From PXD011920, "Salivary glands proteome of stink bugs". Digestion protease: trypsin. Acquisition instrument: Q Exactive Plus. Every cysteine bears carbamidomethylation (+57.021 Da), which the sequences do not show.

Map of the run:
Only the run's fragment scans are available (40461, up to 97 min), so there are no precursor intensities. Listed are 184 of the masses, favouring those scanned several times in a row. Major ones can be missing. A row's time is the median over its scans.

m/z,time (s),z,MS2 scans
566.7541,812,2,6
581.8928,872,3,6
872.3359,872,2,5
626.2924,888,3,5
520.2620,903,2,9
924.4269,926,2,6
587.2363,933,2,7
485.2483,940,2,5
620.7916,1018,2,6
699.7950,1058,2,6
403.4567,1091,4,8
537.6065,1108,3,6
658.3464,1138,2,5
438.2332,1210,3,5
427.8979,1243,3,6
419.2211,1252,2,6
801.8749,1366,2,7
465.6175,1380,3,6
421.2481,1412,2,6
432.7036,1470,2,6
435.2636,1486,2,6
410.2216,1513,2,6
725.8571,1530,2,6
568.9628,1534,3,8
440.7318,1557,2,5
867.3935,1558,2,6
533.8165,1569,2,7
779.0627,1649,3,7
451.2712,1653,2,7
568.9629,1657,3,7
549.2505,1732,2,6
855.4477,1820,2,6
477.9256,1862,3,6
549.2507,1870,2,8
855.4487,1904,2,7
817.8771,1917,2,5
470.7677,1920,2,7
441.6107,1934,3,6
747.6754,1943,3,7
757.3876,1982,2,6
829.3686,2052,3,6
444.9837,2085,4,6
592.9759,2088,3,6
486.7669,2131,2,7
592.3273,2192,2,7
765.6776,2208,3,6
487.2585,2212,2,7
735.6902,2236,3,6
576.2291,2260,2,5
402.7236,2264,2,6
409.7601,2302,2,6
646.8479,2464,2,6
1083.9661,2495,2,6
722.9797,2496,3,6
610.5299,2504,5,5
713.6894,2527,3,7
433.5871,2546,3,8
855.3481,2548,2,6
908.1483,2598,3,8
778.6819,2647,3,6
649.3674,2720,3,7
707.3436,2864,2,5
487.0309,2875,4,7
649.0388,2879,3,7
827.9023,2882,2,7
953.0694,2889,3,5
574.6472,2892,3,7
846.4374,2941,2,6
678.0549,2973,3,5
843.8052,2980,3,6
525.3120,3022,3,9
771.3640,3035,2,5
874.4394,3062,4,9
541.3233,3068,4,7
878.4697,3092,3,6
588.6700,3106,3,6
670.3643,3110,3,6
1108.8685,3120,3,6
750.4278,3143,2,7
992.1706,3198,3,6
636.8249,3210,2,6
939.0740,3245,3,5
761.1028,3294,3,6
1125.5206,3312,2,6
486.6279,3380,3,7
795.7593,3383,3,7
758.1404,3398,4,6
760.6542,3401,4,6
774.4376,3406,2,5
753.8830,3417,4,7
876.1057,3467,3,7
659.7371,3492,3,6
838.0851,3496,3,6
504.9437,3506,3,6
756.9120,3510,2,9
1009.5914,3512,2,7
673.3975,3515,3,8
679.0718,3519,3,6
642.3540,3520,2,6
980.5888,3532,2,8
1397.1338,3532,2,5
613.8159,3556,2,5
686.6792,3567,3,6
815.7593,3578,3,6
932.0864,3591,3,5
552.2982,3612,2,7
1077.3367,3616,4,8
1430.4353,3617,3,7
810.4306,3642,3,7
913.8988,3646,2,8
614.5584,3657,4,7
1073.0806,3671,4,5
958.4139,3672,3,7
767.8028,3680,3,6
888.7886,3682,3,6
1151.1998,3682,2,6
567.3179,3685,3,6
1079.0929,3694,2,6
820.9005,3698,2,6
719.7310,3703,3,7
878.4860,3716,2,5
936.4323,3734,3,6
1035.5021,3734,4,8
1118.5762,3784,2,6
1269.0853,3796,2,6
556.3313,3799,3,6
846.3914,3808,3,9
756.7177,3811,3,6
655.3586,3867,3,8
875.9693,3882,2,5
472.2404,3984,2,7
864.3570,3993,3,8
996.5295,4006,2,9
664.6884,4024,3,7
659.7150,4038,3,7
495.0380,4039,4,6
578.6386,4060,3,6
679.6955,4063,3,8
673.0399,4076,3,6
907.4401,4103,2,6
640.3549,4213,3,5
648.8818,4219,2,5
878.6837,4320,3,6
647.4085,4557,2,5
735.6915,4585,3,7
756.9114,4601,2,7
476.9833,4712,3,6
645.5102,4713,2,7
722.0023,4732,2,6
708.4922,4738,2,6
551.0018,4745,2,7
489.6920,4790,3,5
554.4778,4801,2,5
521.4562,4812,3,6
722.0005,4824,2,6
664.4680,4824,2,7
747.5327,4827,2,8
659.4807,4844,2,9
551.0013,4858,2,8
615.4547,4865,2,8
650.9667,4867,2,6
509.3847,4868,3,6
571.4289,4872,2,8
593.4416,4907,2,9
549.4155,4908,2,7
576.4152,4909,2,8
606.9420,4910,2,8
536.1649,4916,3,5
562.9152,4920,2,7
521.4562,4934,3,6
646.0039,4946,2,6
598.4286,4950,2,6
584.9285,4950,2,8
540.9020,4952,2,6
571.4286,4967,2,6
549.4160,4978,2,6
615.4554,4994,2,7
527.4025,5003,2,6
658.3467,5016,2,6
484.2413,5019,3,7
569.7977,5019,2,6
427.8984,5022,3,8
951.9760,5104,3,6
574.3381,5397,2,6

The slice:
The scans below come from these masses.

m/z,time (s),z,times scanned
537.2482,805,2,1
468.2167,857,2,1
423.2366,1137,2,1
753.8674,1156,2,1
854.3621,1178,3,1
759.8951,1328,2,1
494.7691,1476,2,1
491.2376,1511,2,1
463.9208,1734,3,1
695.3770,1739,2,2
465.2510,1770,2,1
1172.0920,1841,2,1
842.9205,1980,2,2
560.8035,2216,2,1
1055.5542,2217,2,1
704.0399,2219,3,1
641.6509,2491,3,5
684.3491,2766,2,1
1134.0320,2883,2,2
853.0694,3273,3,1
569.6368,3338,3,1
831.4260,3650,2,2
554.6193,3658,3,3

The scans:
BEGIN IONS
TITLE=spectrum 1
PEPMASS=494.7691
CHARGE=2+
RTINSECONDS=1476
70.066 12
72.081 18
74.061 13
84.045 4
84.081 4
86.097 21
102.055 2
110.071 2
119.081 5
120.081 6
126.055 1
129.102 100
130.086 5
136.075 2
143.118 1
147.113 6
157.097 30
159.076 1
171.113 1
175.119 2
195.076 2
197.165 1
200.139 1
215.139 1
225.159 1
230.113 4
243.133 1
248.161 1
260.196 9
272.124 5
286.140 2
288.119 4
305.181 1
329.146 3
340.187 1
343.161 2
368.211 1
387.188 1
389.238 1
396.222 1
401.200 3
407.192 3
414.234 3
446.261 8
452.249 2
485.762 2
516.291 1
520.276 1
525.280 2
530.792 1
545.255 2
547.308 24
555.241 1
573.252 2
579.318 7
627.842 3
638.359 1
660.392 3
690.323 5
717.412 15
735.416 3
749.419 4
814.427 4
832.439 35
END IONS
Best hit: GVDGITGELK [very high]
Labelled peaks:
ion	m/z
imm. V	72.081
imm. T	74.061
imm. E-H2O	84.045
imm. K-NH3	84.081
imm. L/I	86.097
imm. E	102.055
a2	129.102
y1-NH3	130.086
int. GI-CO	143.118
y1	147.113
b2	157.097
int. TG	159.076
int. GI	171.113
int. IT	215.139
int. EL	243.133
y2	260.196
b3	272.124
int. DGI	286.140
int. TGE	288.119
b4	329.146
int. DGIT	387.188
y3	389.238
int. ITGE	401.200
y4	446.261
precursor-H2O^2+	485.762
y5	547.308
y6	660.392
y7	717.412
y8-H2O	814.427
y8	832.439

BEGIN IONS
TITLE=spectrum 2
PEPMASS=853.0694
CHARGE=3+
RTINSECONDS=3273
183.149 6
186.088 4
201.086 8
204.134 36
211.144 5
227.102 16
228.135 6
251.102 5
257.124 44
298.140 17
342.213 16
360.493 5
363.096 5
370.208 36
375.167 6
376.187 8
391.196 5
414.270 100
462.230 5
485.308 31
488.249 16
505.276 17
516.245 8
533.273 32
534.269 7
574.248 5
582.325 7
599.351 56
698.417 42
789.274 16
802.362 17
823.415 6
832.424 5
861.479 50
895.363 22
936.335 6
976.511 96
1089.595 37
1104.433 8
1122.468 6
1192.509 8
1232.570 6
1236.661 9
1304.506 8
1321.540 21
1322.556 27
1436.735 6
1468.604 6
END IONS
Best hit: AANLYSCDPEAEFLDYVNAPIGK [very high]
Labelled peaks:
ion	m/z
int. PI-CO	183.149
int. AN	186.088
int. EA	201.086
y2	204.134
int. PI	211.144
int. PE	227.102
int. NL	228.135
int. YS	251.102
b3	257.124
int. PEA	298.140
a4	342.213
int. SCD	363.096
b4	370.208
int. FLD	376.187
int. NLY	391.196
y4	414.270
y5	485.308
a5	505.276
b5-NH3	516.245
b5	533.273
int. PEAEF	574.248
y6-NH3	582.325
y6	599.351
y7	698.417
y15-NH3^2+	823.415
y8	861.479
b8	895.363
y9	976.511
y10	1089.595
b10-NH3	1104.433
y11	1236.661
b12-NH3	1304.506
b12	1321.540
y13	1436.735
b13	1468.604

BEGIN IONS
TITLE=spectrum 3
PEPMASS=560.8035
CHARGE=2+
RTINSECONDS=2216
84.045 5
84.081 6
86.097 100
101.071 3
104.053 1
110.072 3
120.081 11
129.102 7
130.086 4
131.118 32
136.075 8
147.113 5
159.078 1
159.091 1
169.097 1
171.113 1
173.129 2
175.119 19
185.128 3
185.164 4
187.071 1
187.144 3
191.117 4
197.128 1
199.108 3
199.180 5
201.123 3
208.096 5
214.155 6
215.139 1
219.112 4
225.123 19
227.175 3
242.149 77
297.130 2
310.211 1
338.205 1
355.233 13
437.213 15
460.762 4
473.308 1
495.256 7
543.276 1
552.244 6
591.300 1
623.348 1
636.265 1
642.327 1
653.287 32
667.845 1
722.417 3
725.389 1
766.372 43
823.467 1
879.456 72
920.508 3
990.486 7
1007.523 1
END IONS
Best hit: LQIITDFDR [very high]
Labelled peaks:
ion	m/z
imm. Q-NH3	84.045
imm. L/I	86.097
imm. Q	101.071
imm. F	120.081
y1	175.119
int. IT-CO	187.144
int. IT-H2O	197.128
int. II-CO	199.180
a2	214.155
int. IT	215.139
b2-NH3	225.123
int. II	227.175
b2	242.149
b3-NH3	338.205
b3	355.233
y3	437.213
y8-H2O^2+	495.256
y4	552.244
y5-NH3	636.265
y5	653.287
y6	766.372
y7	879.456
y8-NH3	990.486
y8	1007.523

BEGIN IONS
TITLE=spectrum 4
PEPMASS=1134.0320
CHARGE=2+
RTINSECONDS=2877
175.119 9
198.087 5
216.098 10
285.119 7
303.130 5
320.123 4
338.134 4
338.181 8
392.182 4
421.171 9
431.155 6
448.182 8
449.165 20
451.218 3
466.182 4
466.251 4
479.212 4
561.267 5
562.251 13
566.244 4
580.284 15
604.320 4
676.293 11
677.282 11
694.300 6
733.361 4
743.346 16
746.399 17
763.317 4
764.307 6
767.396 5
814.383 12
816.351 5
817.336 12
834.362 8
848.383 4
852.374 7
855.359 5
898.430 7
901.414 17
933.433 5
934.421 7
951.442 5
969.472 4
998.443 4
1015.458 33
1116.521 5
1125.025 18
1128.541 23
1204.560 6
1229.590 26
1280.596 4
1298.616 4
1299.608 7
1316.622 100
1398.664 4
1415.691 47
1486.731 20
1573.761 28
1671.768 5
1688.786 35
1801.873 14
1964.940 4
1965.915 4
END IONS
Best hit: not identified

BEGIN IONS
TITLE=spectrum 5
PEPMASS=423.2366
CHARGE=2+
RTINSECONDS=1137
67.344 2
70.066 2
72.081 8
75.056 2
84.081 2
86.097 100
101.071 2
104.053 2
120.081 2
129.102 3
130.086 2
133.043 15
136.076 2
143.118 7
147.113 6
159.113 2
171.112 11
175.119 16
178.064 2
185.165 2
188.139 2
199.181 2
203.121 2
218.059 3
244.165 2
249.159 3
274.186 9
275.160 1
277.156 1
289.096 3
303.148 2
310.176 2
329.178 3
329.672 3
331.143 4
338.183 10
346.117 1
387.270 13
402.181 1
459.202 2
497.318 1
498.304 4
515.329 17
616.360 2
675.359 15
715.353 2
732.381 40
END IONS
Best hit: IGCGAIVR [high]
Labelled peaks:
ion	m/z
imm. V	72.081
imm. L/I	86.097
imm. C(cam)	133.043
a2	143.118
b2	171.112
y1	175.119
int. GC	218.059
y2	274.186
int. CGA	289.096
a3	303.148
y6-NH3^2+	329.672
b3	331.143
y6^2+	338.183
int. GCGA	346.117
y3	387.270
int. CGAI	402.181
b5	459.202
y5-NH3	498.304
y5	515.329
y6	675.359
y7-NH3	715.353
y7	732.381

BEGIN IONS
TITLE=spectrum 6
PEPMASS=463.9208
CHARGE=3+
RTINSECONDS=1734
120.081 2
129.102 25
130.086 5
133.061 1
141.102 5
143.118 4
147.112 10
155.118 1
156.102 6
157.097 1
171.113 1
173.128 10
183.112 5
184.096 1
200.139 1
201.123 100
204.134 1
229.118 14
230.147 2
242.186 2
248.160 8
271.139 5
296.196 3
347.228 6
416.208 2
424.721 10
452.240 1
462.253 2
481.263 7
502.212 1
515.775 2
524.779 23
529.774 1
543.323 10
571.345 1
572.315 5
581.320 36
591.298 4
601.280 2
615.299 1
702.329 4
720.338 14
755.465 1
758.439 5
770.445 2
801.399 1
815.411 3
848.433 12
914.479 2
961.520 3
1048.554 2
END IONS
Best hit: DILSLKEEDVTK [very high]
Labelled peaks:
ion	m/z
y1-H2O	129.102
y1-NH3	130.086
y1	147.112
a2	201.123
b2	229.118
y2-H2O	230.147
int. LK	242.186
y2	248.160
y3	347.228
y7-NH3^2+	416.208
y7^2+	424.721
y4	462.253
y8^2+	481.263
int. KEED	502.212
y9-H2O^2+	515.775
y9^2+	524.779
y10-H2O^2+	572.315
y10^2+	581.320
y5	591.298
y6-H2O	702.329
y6	720.338
y7	848.433
y8	961.520
y9	1048.554

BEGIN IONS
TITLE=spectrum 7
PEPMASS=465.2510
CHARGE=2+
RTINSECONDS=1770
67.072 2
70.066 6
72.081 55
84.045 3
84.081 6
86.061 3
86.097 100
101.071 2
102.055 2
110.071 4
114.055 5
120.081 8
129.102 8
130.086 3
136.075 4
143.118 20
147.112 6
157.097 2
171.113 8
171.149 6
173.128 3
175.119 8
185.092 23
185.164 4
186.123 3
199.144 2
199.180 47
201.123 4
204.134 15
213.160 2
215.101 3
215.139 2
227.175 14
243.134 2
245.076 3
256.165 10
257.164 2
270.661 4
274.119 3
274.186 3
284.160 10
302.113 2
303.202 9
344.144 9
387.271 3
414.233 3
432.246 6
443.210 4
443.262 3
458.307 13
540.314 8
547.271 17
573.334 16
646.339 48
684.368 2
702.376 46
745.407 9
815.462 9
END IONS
Best hit: (ac)-AAVVDEVGK [very high]
Labelled peaks:
ion	m/z
imm. V	72.081
imm. E-H2O	84.045
imm. K-NH3	84.081
a1	86.061
imm. E	102.055
b1	114.055
y1-H2O	129.102
y1-NH3	130.086
y1	147.112
a2	157.097
b2	185.092
y2-H2O	186.123
y2	204.134
a3	256.165
b3	284.160
y3	303.202
int. VDE	344.144
y4-H2O	414.233
y4	432.246
int. VVDE	443.210
y5	547.271
y6	646.339
y7	745.407

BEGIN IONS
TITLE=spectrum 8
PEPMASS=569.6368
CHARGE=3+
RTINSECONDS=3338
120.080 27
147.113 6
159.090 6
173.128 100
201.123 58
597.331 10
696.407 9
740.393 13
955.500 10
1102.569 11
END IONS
Best hit: SLVTGFFMQVAHLEK [high]
Labelled peaks:
ion	m/z
imm. F	120.080
y1	147.113
a2	173.128
b2	201.123
y5	597.331
y6	696.407
y8	955.500
y9	1102.569

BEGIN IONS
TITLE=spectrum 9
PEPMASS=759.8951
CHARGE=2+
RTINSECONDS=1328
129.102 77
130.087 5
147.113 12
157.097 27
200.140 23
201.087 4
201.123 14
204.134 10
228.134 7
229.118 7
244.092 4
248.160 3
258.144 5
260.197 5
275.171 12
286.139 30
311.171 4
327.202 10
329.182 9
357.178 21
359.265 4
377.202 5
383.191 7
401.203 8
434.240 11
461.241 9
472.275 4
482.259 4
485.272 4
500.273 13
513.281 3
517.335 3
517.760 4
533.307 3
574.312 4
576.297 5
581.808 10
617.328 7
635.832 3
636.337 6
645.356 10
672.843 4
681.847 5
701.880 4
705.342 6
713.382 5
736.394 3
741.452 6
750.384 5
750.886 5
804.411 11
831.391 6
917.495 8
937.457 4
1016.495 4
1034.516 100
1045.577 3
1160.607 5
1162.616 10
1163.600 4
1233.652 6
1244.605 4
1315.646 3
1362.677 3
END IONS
Best hit: GVEAKPYEALGEAGK [very high]
Labelled peaks:
ion	m/z
a2	129.102
y1-NH3	130.087
y1	147.113
b2	157.097
int. AK	200.140
int. EA	201.087
int. VE-CO	201.123
y2	204.134
int. VE	229.118
a3	258.144
y3	275.171
b3	286.139
a4	329.182
b4	357.178
y5	461.241
b5	485.272
y10^2+	517.760
y11^2+	581.808
y12^2+	617.328
y7	645.356
y13-H2O^2+	672.843
y13^2+	681.847
precursor-H2O^2+	750.886
y9	937.457
y10-H2O	1016.495
y10	1034.516
y11	1162.616
y12	1233.652
b12	1244.605
b13	1315.646
y13	1362.677

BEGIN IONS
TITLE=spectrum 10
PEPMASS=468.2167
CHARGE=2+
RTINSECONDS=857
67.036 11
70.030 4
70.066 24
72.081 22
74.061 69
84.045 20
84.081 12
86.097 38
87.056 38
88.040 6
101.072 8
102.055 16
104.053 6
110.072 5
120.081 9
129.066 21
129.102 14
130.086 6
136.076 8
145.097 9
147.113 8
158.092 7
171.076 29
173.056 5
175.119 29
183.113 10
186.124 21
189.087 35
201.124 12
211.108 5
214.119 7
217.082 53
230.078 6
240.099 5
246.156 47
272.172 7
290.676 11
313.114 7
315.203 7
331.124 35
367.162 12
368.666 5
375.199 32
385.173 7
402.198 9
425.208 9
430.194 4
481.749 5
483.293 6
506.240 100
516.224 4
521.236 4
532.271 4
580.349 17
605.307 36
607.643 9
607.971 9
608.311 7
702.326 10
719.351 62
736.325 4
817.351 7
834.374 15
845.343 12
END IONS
Best hit: TDNVMEAR [very high]
Labelled peaks:
ion	m/z
imm. V	72.081
a1	74.061
imm. E-H2O	84.045
imm. N	87.056
imm. D	88.040
imm. E	102.055
imm. M	104.053
y1-NH3	158.092
y1	175.119
int. NV-CO	186.124
a2	189.087
int. NV	214.119
b2	217.082
int. DN	230.078
y2	246.156
b3-H2O	313.114
b3	331.124
y3	375.199
a4	402.198
b4	430.194
y4	506.240
y5	605.307
y6-NH3	702.326
y6	719.351
y7-NH3	817.351
y7	834.374

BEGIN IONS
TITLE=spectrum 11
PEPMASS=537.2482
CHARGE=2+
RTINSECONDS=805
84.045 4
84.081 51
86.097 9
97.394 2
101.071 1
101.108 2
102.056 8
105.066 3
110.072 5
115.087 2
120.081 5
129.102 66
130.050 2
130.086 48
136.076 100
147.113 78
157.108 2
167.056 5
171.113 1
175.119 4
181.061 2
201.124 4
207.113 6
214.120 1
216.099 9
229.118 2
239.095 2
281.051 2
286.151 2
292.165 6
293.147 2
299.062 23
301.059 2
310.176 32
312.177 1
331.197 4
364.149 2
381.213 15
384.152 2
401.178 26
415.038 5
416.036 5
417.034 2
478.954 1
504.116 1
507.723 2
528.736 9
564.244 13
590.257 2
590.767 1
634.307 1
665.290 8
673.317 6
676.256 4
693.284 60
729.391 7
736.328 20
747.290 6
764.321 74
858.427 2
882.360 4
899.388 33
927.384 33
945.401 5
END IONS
Best hit: REDYEAYK [very high]
Labelled peaks:
ion	m/z
imm. E-H2O	84.045
imm. K-NH3	84.081
imm. K	101.108
imm. E	102.056
y1-H2O	129.102
y1-NH3	130.086
imm. Y	136.076
y1	147.113
b2	286.151
y2-H2O	292.165
y2-NH3	293.147
y2	310.176
int. YEA	364.149
y3	381.213
b3-NH3	384.152
b3	401.178
precursor-NH3^2+	528.736
b4	564.244
a5	665.290
y5	673.317
b5-NH3	676.256
b5	693.284
a6	736.328
b6-NH3	747.290
b6	764.321
a7	899.388
b7	927.384

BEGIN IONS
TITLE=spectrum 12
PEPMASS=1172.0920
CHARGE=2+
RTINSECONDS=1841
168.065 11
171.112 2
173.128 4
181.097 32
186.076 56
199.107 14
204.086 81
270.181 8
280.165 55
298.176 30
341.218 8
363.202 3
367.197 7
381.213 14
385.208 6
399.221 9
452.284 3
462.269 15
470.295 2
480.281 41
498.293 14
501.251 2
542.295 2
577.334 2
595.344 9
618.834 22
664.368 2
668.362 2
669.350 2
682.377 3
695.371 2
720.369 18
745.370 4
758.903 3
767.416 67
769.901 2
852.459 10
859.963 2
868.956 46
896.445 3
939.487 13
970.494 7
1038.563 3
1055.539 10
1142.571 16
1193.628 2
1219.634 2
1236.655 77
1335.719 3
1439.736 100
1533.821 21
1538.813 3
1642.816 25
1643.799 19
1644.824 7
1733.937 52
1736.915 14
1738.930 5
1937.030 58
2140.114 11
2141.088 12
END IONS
Best hit: unassigned

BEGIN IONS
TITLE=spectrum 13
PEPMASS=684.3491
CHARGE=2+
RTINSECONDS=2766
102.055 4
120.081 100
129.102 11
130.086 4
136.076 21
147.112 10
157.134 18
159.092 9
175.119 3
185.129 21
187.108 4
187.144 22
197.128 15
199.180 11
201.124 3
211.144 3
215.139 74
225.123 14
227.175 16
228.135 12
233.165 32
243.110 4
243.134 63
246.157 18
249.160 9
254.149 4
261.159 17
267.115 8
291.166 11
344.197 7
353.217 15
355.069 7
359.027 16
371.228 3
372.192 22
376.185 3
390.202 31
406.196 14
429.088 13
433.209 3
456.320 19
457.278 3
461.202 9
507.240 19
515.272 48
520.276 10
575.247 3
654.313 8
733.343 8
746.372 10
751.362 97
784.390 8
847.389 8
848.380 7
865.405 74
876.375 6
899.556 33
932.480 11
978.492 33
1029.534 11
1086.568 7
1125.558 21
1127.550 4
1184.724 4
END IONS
Best hit: ELFINPFTDGSK [very high]
Labelled peaks:
ion	m/z
a1	102.055
imm. F	120.081
y1-H2O	129.102
y1-NH3	130.086
y1	147.112
a2	215.139
b2-H2O	225.123
int. IN	228.135
int. LF-CO	233.165
b2	243.134
int. LF	261.159
y3	291.166
b3-H2O	372.192
y7^2+	376.185
b3	390.202
y4	406.196
y8^2+	433.209
int. PFTD	461.202
y5	507.240
y6	654.313
y7	751.362
y8-H2O	847.389
y8-NH3	848.380
y8	865.405
y9	978.492
y10	1125.558

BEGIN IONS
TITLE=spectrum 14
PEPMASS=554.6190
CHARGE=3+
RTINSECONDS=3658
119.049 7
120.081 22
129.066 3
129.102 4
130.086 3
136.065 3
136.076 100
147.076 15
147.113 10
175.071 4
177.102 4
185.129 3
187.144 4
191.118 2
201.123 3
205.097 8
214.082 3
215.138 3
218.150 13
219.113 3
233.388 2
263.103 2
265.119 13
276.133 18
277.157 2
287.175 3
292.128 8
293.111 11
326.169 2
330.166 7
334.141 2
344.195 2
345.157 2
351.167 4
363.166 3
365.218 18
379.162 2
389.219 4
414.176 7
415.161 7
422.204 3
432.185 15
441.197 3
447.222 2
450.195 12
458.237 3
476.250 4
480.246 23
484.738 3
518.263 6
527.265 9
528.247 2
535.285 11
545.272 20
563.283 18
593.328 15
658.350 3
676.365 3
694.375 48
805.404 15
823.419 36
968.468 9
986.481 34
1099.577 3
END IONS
Best hit: SSGFALIYETLDFAK [very high]
Labelled peaks:
ion	m/z
imm. F	120.081
y1-H2O	129.102
y1-NH3	130.086
imm. Y	136.076
a2	147.076
y1	147.113
b2	175.071
int. GF-CO	177.102
int. AL	185.129
int. TL-CO	187.144
int. FA-CO	191.118
y2-NH3	201.123
int. GF	205.097
b3-H2O	214.082
int. TL	215.138
y2	218.150
int. FA	219.113
int. DF	263.103
int. YE-CO	265.119
int. GFA	276.133
int. SGF	292.128
int. YE	293.111
int. TLD	330.166
int. DFA	334.141
a4	351.167
int. SGFA	363.166
y3	365.218
b4	379.162
int. GFAL	389.219
a5	422.204
b5-H2O	432.185
int. LDFA	447.222
b5	450.195
y4	480.246
y8-H2O^2+	484.738
a6	535.285
b6-H2O	545.272
b6	563.283
y5	593.328
b7-H2O	658.350
b7	676.365
y6	694.375
y7-H2O	805.404
y7	823.419
b9	968.468
y8	986.481

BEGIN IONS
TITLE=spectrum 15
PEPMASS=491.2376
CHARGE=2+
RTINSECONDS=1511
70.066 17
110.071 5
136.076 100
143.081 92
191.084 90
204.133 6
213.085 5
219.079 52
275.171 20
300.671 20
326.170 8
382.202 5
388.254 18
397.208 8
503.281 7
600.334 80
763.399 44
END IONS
Best hit: SMYPDLAGK [very high]
Labelled peaks:
ion	m/z
imm. P	70.066
imm. Y	136.076
a2	191.084
y2	204.133
int. PD	213.085
b2	219.079
y3	275.171
y6^2+	300.671
int. PDL	326.170
y7^2+	382.202
y4	388.254
int. PDLA	397.208
y5	503.281
y6	600.334
y7	763.399

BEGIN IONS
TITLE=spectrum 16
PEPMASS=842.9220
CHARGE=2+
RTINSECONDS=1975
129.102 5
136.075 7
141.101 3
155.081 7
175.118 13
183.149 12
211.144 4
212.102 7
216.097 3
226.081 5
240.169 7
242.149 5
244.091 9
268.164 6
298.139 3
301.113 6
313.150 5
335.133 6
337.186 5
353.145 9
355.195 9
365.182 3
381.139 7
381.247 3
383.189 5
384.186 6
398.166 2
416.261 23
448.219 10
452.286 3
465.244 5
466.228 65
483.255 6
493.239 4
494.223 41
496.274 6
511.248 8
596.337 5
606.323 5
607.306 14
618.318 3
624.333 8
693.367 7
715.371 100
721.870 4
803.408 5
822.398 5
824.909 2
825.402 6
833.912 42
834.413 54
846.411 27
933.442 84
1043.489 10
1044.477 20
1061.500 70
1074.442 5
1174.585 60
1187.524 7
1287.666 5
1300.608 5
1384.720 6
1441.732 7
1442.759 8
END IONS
Best hit: QDGPILQSMPSDQLR [very high]
Labelled peaks:
ion	m/z
int. GP	155.081
y1	175.118
int. PI-CO	183.149
int. PI	211.144
a2	216.097
b2-H2O	226.081
int. LQ	242.149
b2	244.091
int. GPI	268.164
b3	301.113
b4-NH3	381.139
int. GPIL	381.247
int. DGPI	383.189
b4	398.166
y3	416.261
int. PILQ	452.286
a5	483.255
b5-H2O	493.239
b5-NH3	494.223
b5	511.248
a6	596.337
b6-H2O	606.323
b6-NH3	607.306
y5	618.318
b6	624.333
y6	715.371
b8-NH3	822.398
precursor-H2O^2+	833.912
precursor-H2O^2+ M+1	834.413
y7	846.411
y8	933.442
y9-H2O	1043.489
y9-NH3	1044.477
y9	1061.500
y10	1174.585
y11	1287.666
y12	1384.720
y13	1441.732

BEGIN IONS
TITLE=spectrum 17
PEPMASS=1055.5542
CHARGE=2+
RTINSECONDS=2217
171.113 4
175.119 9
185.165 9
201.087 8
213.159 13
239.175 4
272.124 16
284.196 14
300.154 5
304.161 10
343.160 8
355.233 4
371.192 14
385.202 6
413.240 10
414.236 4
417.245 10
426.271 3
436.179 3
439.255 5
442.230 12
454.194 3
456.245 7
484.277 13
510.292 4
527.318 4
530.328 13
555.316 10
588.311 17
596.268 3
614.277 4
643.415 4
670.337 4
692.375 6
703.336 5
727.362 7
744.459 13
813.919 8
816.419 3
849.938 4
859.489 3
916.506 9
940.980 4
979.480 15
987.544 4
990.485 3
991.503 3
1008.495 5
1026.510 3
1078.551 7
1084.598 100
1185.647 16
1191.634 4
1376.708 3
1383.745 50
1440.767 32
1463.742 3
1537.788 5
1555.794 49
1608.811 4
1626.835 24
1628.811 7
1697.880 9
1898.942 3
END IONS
Best hit: IVAEAAN(deam)GPTTPAGDTILLER [very high]
Labelled peaks:
ion	m/z
int. VA	171.113
y1	175.119
a2	185.165
int. AE	201.087
b2	213.159
int. AEA	272.124
b3	284.196
int. VAE	300.154
y2	304.161
int. AEAA	343.160
int. VAEA	371.192
b4	413.240
y3	417.245
b5	484.277
a6	527.318
y4	530.328
b6	555.316
y5	643.415
b7	670.337
y13^2+	692.375
b8	727.362
y6	744.459
y16^2+	813.919
y7	859.489
y8	916.506
y9	987.544
b11-H2O	1008.495
b11	1026.510
y10	1084.598
y11	1185.647
y13	1383.745
y14	1440.767
y15-H2O	1537.788
y15	1555.794
y16-H2O	1608.811
y16	1626.835
y17	1697.880

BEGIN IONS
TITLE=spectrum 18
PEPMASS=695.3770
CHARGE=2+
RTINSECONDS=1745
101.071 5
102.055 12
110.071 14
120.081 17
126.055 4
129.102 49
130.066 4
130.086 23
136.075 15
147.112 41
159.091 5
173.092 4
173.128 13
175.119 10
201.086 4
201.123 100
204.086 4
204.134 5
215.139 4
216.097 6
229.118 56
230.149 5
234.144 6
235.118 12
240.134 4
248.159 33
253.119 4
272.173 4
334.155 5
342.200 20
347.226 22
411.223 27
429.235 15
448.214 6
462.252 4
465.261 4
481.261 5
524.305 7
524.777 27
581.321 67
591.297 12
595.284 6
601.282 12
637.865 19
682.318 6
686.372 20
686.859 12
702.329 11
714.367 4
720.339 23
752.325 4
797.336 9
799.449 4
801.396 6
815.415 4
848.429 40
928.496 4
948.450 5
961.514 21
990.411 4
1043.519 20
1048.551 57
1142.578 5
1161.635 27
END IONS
Same neutral mass as scan 6, at another charge and at about the same time. Recurring here: that scan's y5, y6, y7, y8, y8^2+, y9, y9^2+ and y10^2+.
Best hit: DILSLKEEDVTK [very high]
Labelled peaks:
ion	m/z
imm. E	102.055
y1-H2O	129.102
y1-NH3	130.086
y1	147.112
a2	201.123
b2	229.118
y2-H2O	230.149
y2	248.159
b3	342.200
y3	347.226
b4-H2O	411.223
b4	429.235
y4	462.252
y8^2+	481.261
b5-H2O	524.305
y9^2+	524.777
y10^2+	581.321
y5	591.297
y11^2+	637.865
precursor-H2O^2+	686.372
precursor-NH3^2+	686.859
y6-H2O	702.329
y6	720.339
b7	799.449
y7	848.429
b8	928.496
y8	961.514
b9	1043.519
y9	1048.551
b10	1142.578
y10	1161.635

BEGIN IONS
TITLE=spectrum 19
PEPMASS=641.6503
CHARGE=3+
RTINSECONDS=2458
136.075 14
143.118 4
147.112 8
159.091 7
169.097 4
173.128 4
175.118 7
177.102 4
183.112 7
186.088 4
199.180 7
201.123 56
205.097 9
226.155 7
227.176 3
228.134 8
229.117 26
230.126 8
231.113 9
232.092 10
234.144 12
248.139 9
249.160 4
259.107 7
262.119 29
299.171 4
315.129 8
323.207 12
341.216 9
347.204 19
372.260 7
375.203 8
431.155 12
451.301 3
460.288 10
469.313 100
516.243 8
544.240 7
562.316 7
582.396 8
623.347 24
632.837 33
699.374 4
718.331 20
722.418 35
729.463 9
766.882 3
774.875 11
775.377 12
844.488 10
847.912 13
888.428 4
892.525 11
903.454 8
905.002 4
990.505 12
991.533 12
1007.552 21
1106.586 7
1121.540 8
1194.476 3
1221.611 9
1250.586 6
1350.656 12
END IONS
Best hit: unknown

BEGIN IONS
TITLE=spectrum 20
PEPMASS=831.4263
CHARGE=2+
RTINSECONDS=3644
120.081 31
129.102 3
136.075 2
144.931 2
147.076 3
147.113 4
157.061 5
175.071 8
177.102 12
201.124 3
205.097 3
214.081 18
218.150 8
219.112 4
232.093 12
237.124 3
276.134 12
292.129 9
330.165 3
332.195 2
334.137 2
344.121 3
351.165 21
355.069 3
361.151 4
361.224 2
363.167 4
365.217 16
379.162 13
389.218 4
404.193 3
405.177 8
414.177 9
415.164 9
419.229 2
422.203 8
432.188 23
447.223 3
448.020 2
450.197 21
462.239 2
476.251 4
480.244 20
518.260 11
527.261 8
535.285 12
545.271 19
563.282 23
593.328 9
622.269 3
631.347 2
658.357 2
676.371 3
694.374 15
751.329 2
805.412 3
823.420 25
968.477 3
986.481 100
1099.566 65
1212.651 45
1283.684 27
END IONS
The same neutral mass as scan 14, at another charge and at about the same time. Recurring here: scan 14's y1, y2, y3, y4, y5, y6, y7 and y8.
Best hit: SSGFALIYETLDFAK [very high]
Labelled peaks:
ion	m/z
imm. F	120.081
y1-H2O	129.102
imm. Y	136.075
a2	147.076
y1	147.113
b2-H2O	157.061
b2	175.071
int. GF-CO	177.102
y2-NH3	201.124
int. GF	205.097
b3-H2O	214.081
y2	218.150
int. FA	219.112
b3	232.093
int. GFA	276.134
int. SGF	292.129
int. TLD	330.165
int. FAL	332.195
int. DFA	334.137
a4	351.165
b4-H2O	361.151
int. SGFA	363.167
y3	365.217
b4	379.162
int. GFAL	389.218
a5	422.203
b5-H2O	432.188
int. LDFA	447.223
b5	450.197
y4-H2O	462.239
y4	480.244
a6	535.285
b6-H2O	545.271
b6	563.282
y5	593.328
b7-H2O	658.357
b7	676.371
y6	694.374
y7-H2O	805.412
y7	823.420
b9	968.477
y8	986.481
y9	1099.566
y10	1212.651
y11	1283.684

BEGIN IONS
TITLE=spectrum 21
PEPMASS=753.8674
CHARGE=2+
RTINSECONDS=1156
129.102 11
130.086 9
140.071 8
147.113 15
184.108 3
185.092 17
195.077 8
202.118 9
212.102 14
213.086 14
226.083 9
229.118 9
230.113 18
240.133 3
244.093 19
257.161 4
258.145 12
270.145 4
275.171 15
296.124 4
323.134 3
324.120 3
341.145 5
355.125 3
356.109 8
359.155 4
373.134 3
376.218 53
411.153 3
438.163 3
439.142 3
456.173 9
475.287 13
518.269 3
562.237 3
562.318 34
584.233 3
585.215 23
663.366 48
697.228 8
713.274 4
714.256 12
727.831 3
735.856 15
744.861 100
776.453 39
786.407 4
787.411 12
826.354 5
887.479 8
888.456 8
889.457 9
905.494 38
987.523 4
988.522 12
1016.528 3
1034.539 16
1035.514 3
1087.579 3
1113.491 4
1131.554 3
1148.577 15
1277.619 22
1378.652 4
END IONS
Best hit: QTENEELTSVTQK [very high]
Labelled peaks:
ion	m/z
y1-H2O	129.102
y1-NH3	130.086
y1	147.113
a2	202.118
b2-H2O	212.102
b2-NH3	213.086
int. EN-H2O	226.083
b2	230.113
int. EN	244.093
y2-H2O	257.161
y2-NH3	258.145
y2	275.171
b3-H2O	341.145
int. ENE-H2O	355.125
b3	359.155
int. ENE	373.134
y3	376.218
b4-NH3	456.173
y4	475.287
y5	562.318
b5-H2O	584.233
b5-NH3	585.215
y6	663.366
b6-H2O	713.274
b6-NH3	714.256
precursor-H2O^2+	744.861
y7	776.453
b7-H2O	826.354
y8-H2O	887.479
y8-NH3	888.456
y8-NH3 M+1	889.457
y8	905.494
y9-H2O	1016.528
y9	1034.539
b10-H2O	1113.491
y10-NH3	1131.554
y10	1148.577
y11	1277.619
y12	1378.652

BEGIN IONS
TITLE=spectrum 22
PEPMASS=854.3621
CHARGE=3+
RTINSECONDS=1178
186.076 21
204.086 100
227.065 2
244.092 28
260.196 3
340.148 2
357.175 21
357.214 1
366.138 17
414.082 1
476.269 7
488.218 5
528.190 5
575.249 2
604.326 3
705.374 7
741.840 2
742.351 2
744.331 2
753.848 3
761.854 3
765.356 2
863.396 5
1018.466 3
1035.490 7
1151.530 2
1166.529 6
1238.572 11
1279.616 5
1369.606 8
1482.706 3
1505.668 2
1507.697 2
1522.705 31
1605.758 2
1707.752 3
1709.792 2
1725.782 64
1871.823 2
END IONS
Best hit: DQLMSN(HexNAc2Hex3Fuc1)ETQSEIK [high]
Labelled peaks:
ion	m/z
ox HexNAc-H2O	186.076
ox HexNAc	204.086
b2-NH3	227.065
b2	244.092
y2	260.196
b3-NH3	340.148
b3	357.175
ox HexHexNAc	366.138
y4	476.269
b4	488.218
ox Hex2HexNAc	528.190
b5	575.249
y5	604.326
y6	705.374
Y0^2+	761.854
Y1^2+	863.396
y9-NH3	1018.466
y9	1035.490
y10	1166.529
y11	1279.616
Y0	1522.705
Y1	1725.782
Y1+Fuc	1871.823

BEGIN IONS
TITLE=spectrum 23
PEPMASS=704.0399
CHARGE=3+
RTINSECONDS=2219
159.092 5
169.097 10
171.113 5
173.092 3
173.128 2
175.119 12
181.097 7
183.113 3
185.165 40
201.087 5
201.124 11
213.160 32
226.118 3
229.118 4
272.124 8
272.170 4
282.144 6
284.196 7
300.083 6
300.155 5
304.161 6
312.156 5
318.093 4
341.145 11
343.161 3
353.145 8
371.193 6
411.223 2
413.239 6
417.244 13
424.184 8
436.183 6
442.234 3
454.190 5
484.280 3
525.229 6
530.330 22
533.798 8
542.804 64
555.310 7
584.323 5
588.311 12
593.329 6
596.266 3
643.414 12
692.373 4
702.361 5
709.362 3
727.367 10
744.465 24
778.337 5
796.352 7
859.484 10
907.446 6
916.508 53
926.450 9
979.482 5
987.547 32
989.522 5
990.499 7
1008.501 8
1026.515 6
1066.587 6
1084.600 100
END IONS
Same neutral mass as scan 17, in a different charge state and at about the same time. The peaks in common include scan 17's y4, y5, y6, y7, y8, y9, y10 and y13^2+.
Best hit: IVAEAAN(deam)GPTTPAGDTILLER [high]
Labelled peaks:
ion	m/z
int. PA	169.097
int. VA	171.113
int. AE-CO	173.092
y1	175.119
a2	185.165
int. AE	201.087
b2	213.160
int. PAG	226.118
int. AEA	272.124
int. VAE-H2O	282.144
b3	284.196
int. VAE	300.155
y2	304.161
int. AN(deam)GP	341.145
int. AEAA	343.161
int. VAEA	371.193
b4	413.239
y3	417.244
b5	484.280
y4	530.330
y10-H2O^2+	533.798
y10^2+	542.804
b6	555.310
y11-H2O^2+	584.323
y11^2+	593.329
y5	643.414
y13^2+	692.373
b8-H2O	709.362
b8	727.367
y6	744.465
y7	859.484
b10-H2O	907.446
y8	916.508
y9	987.547
y20-NH3^2+	990.499
b11-H2O	1008.501
b11	1026.515
y10-H2O	1066.587
y10	1084.600

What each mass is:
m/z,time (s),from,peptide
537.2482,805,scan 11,REDYEAYK
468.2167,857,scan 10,TDNVMEAR
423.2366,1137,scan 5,IGCGAIVR
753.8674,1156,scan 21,QTENEELTSVTQK
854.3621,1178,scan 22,DQLMSN(HexNAc2Hex3Fuc1)ETQSEIK
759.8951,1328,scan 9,GVEAKPYEALGEAGK
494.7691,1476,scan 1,GVDGITGELK
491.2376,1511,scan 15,SMYPDLAGK
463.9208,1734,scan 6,DILSLKEEDVTK
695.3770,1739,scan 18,DILSLKEEDVTK
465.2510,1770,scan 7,(ac)-AAVVDEVGK
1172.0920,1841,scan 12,unlabelled
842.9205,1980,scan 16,QDGPILQSMPSDQLR
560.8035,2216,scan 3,LQIITDFDR
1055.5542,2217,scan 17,IVAEAAN(deam)GPTTPAGDTILLER
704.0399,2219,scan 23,IVAEAAN(deam)GPTTPAGDTILLER
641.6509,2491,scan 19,unlabelled
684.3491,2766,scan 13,ELFINPFTDGSK
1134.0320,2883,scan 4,unlabelled
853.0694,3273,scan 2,AANLYSCDPEAEFLDYVNAPIGK
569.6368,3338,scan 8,SLVTGFFMQVAHLEK
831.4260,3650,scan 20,SSGFALIYETLDFAK
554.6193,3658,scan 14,SSGFALIYETLDFAK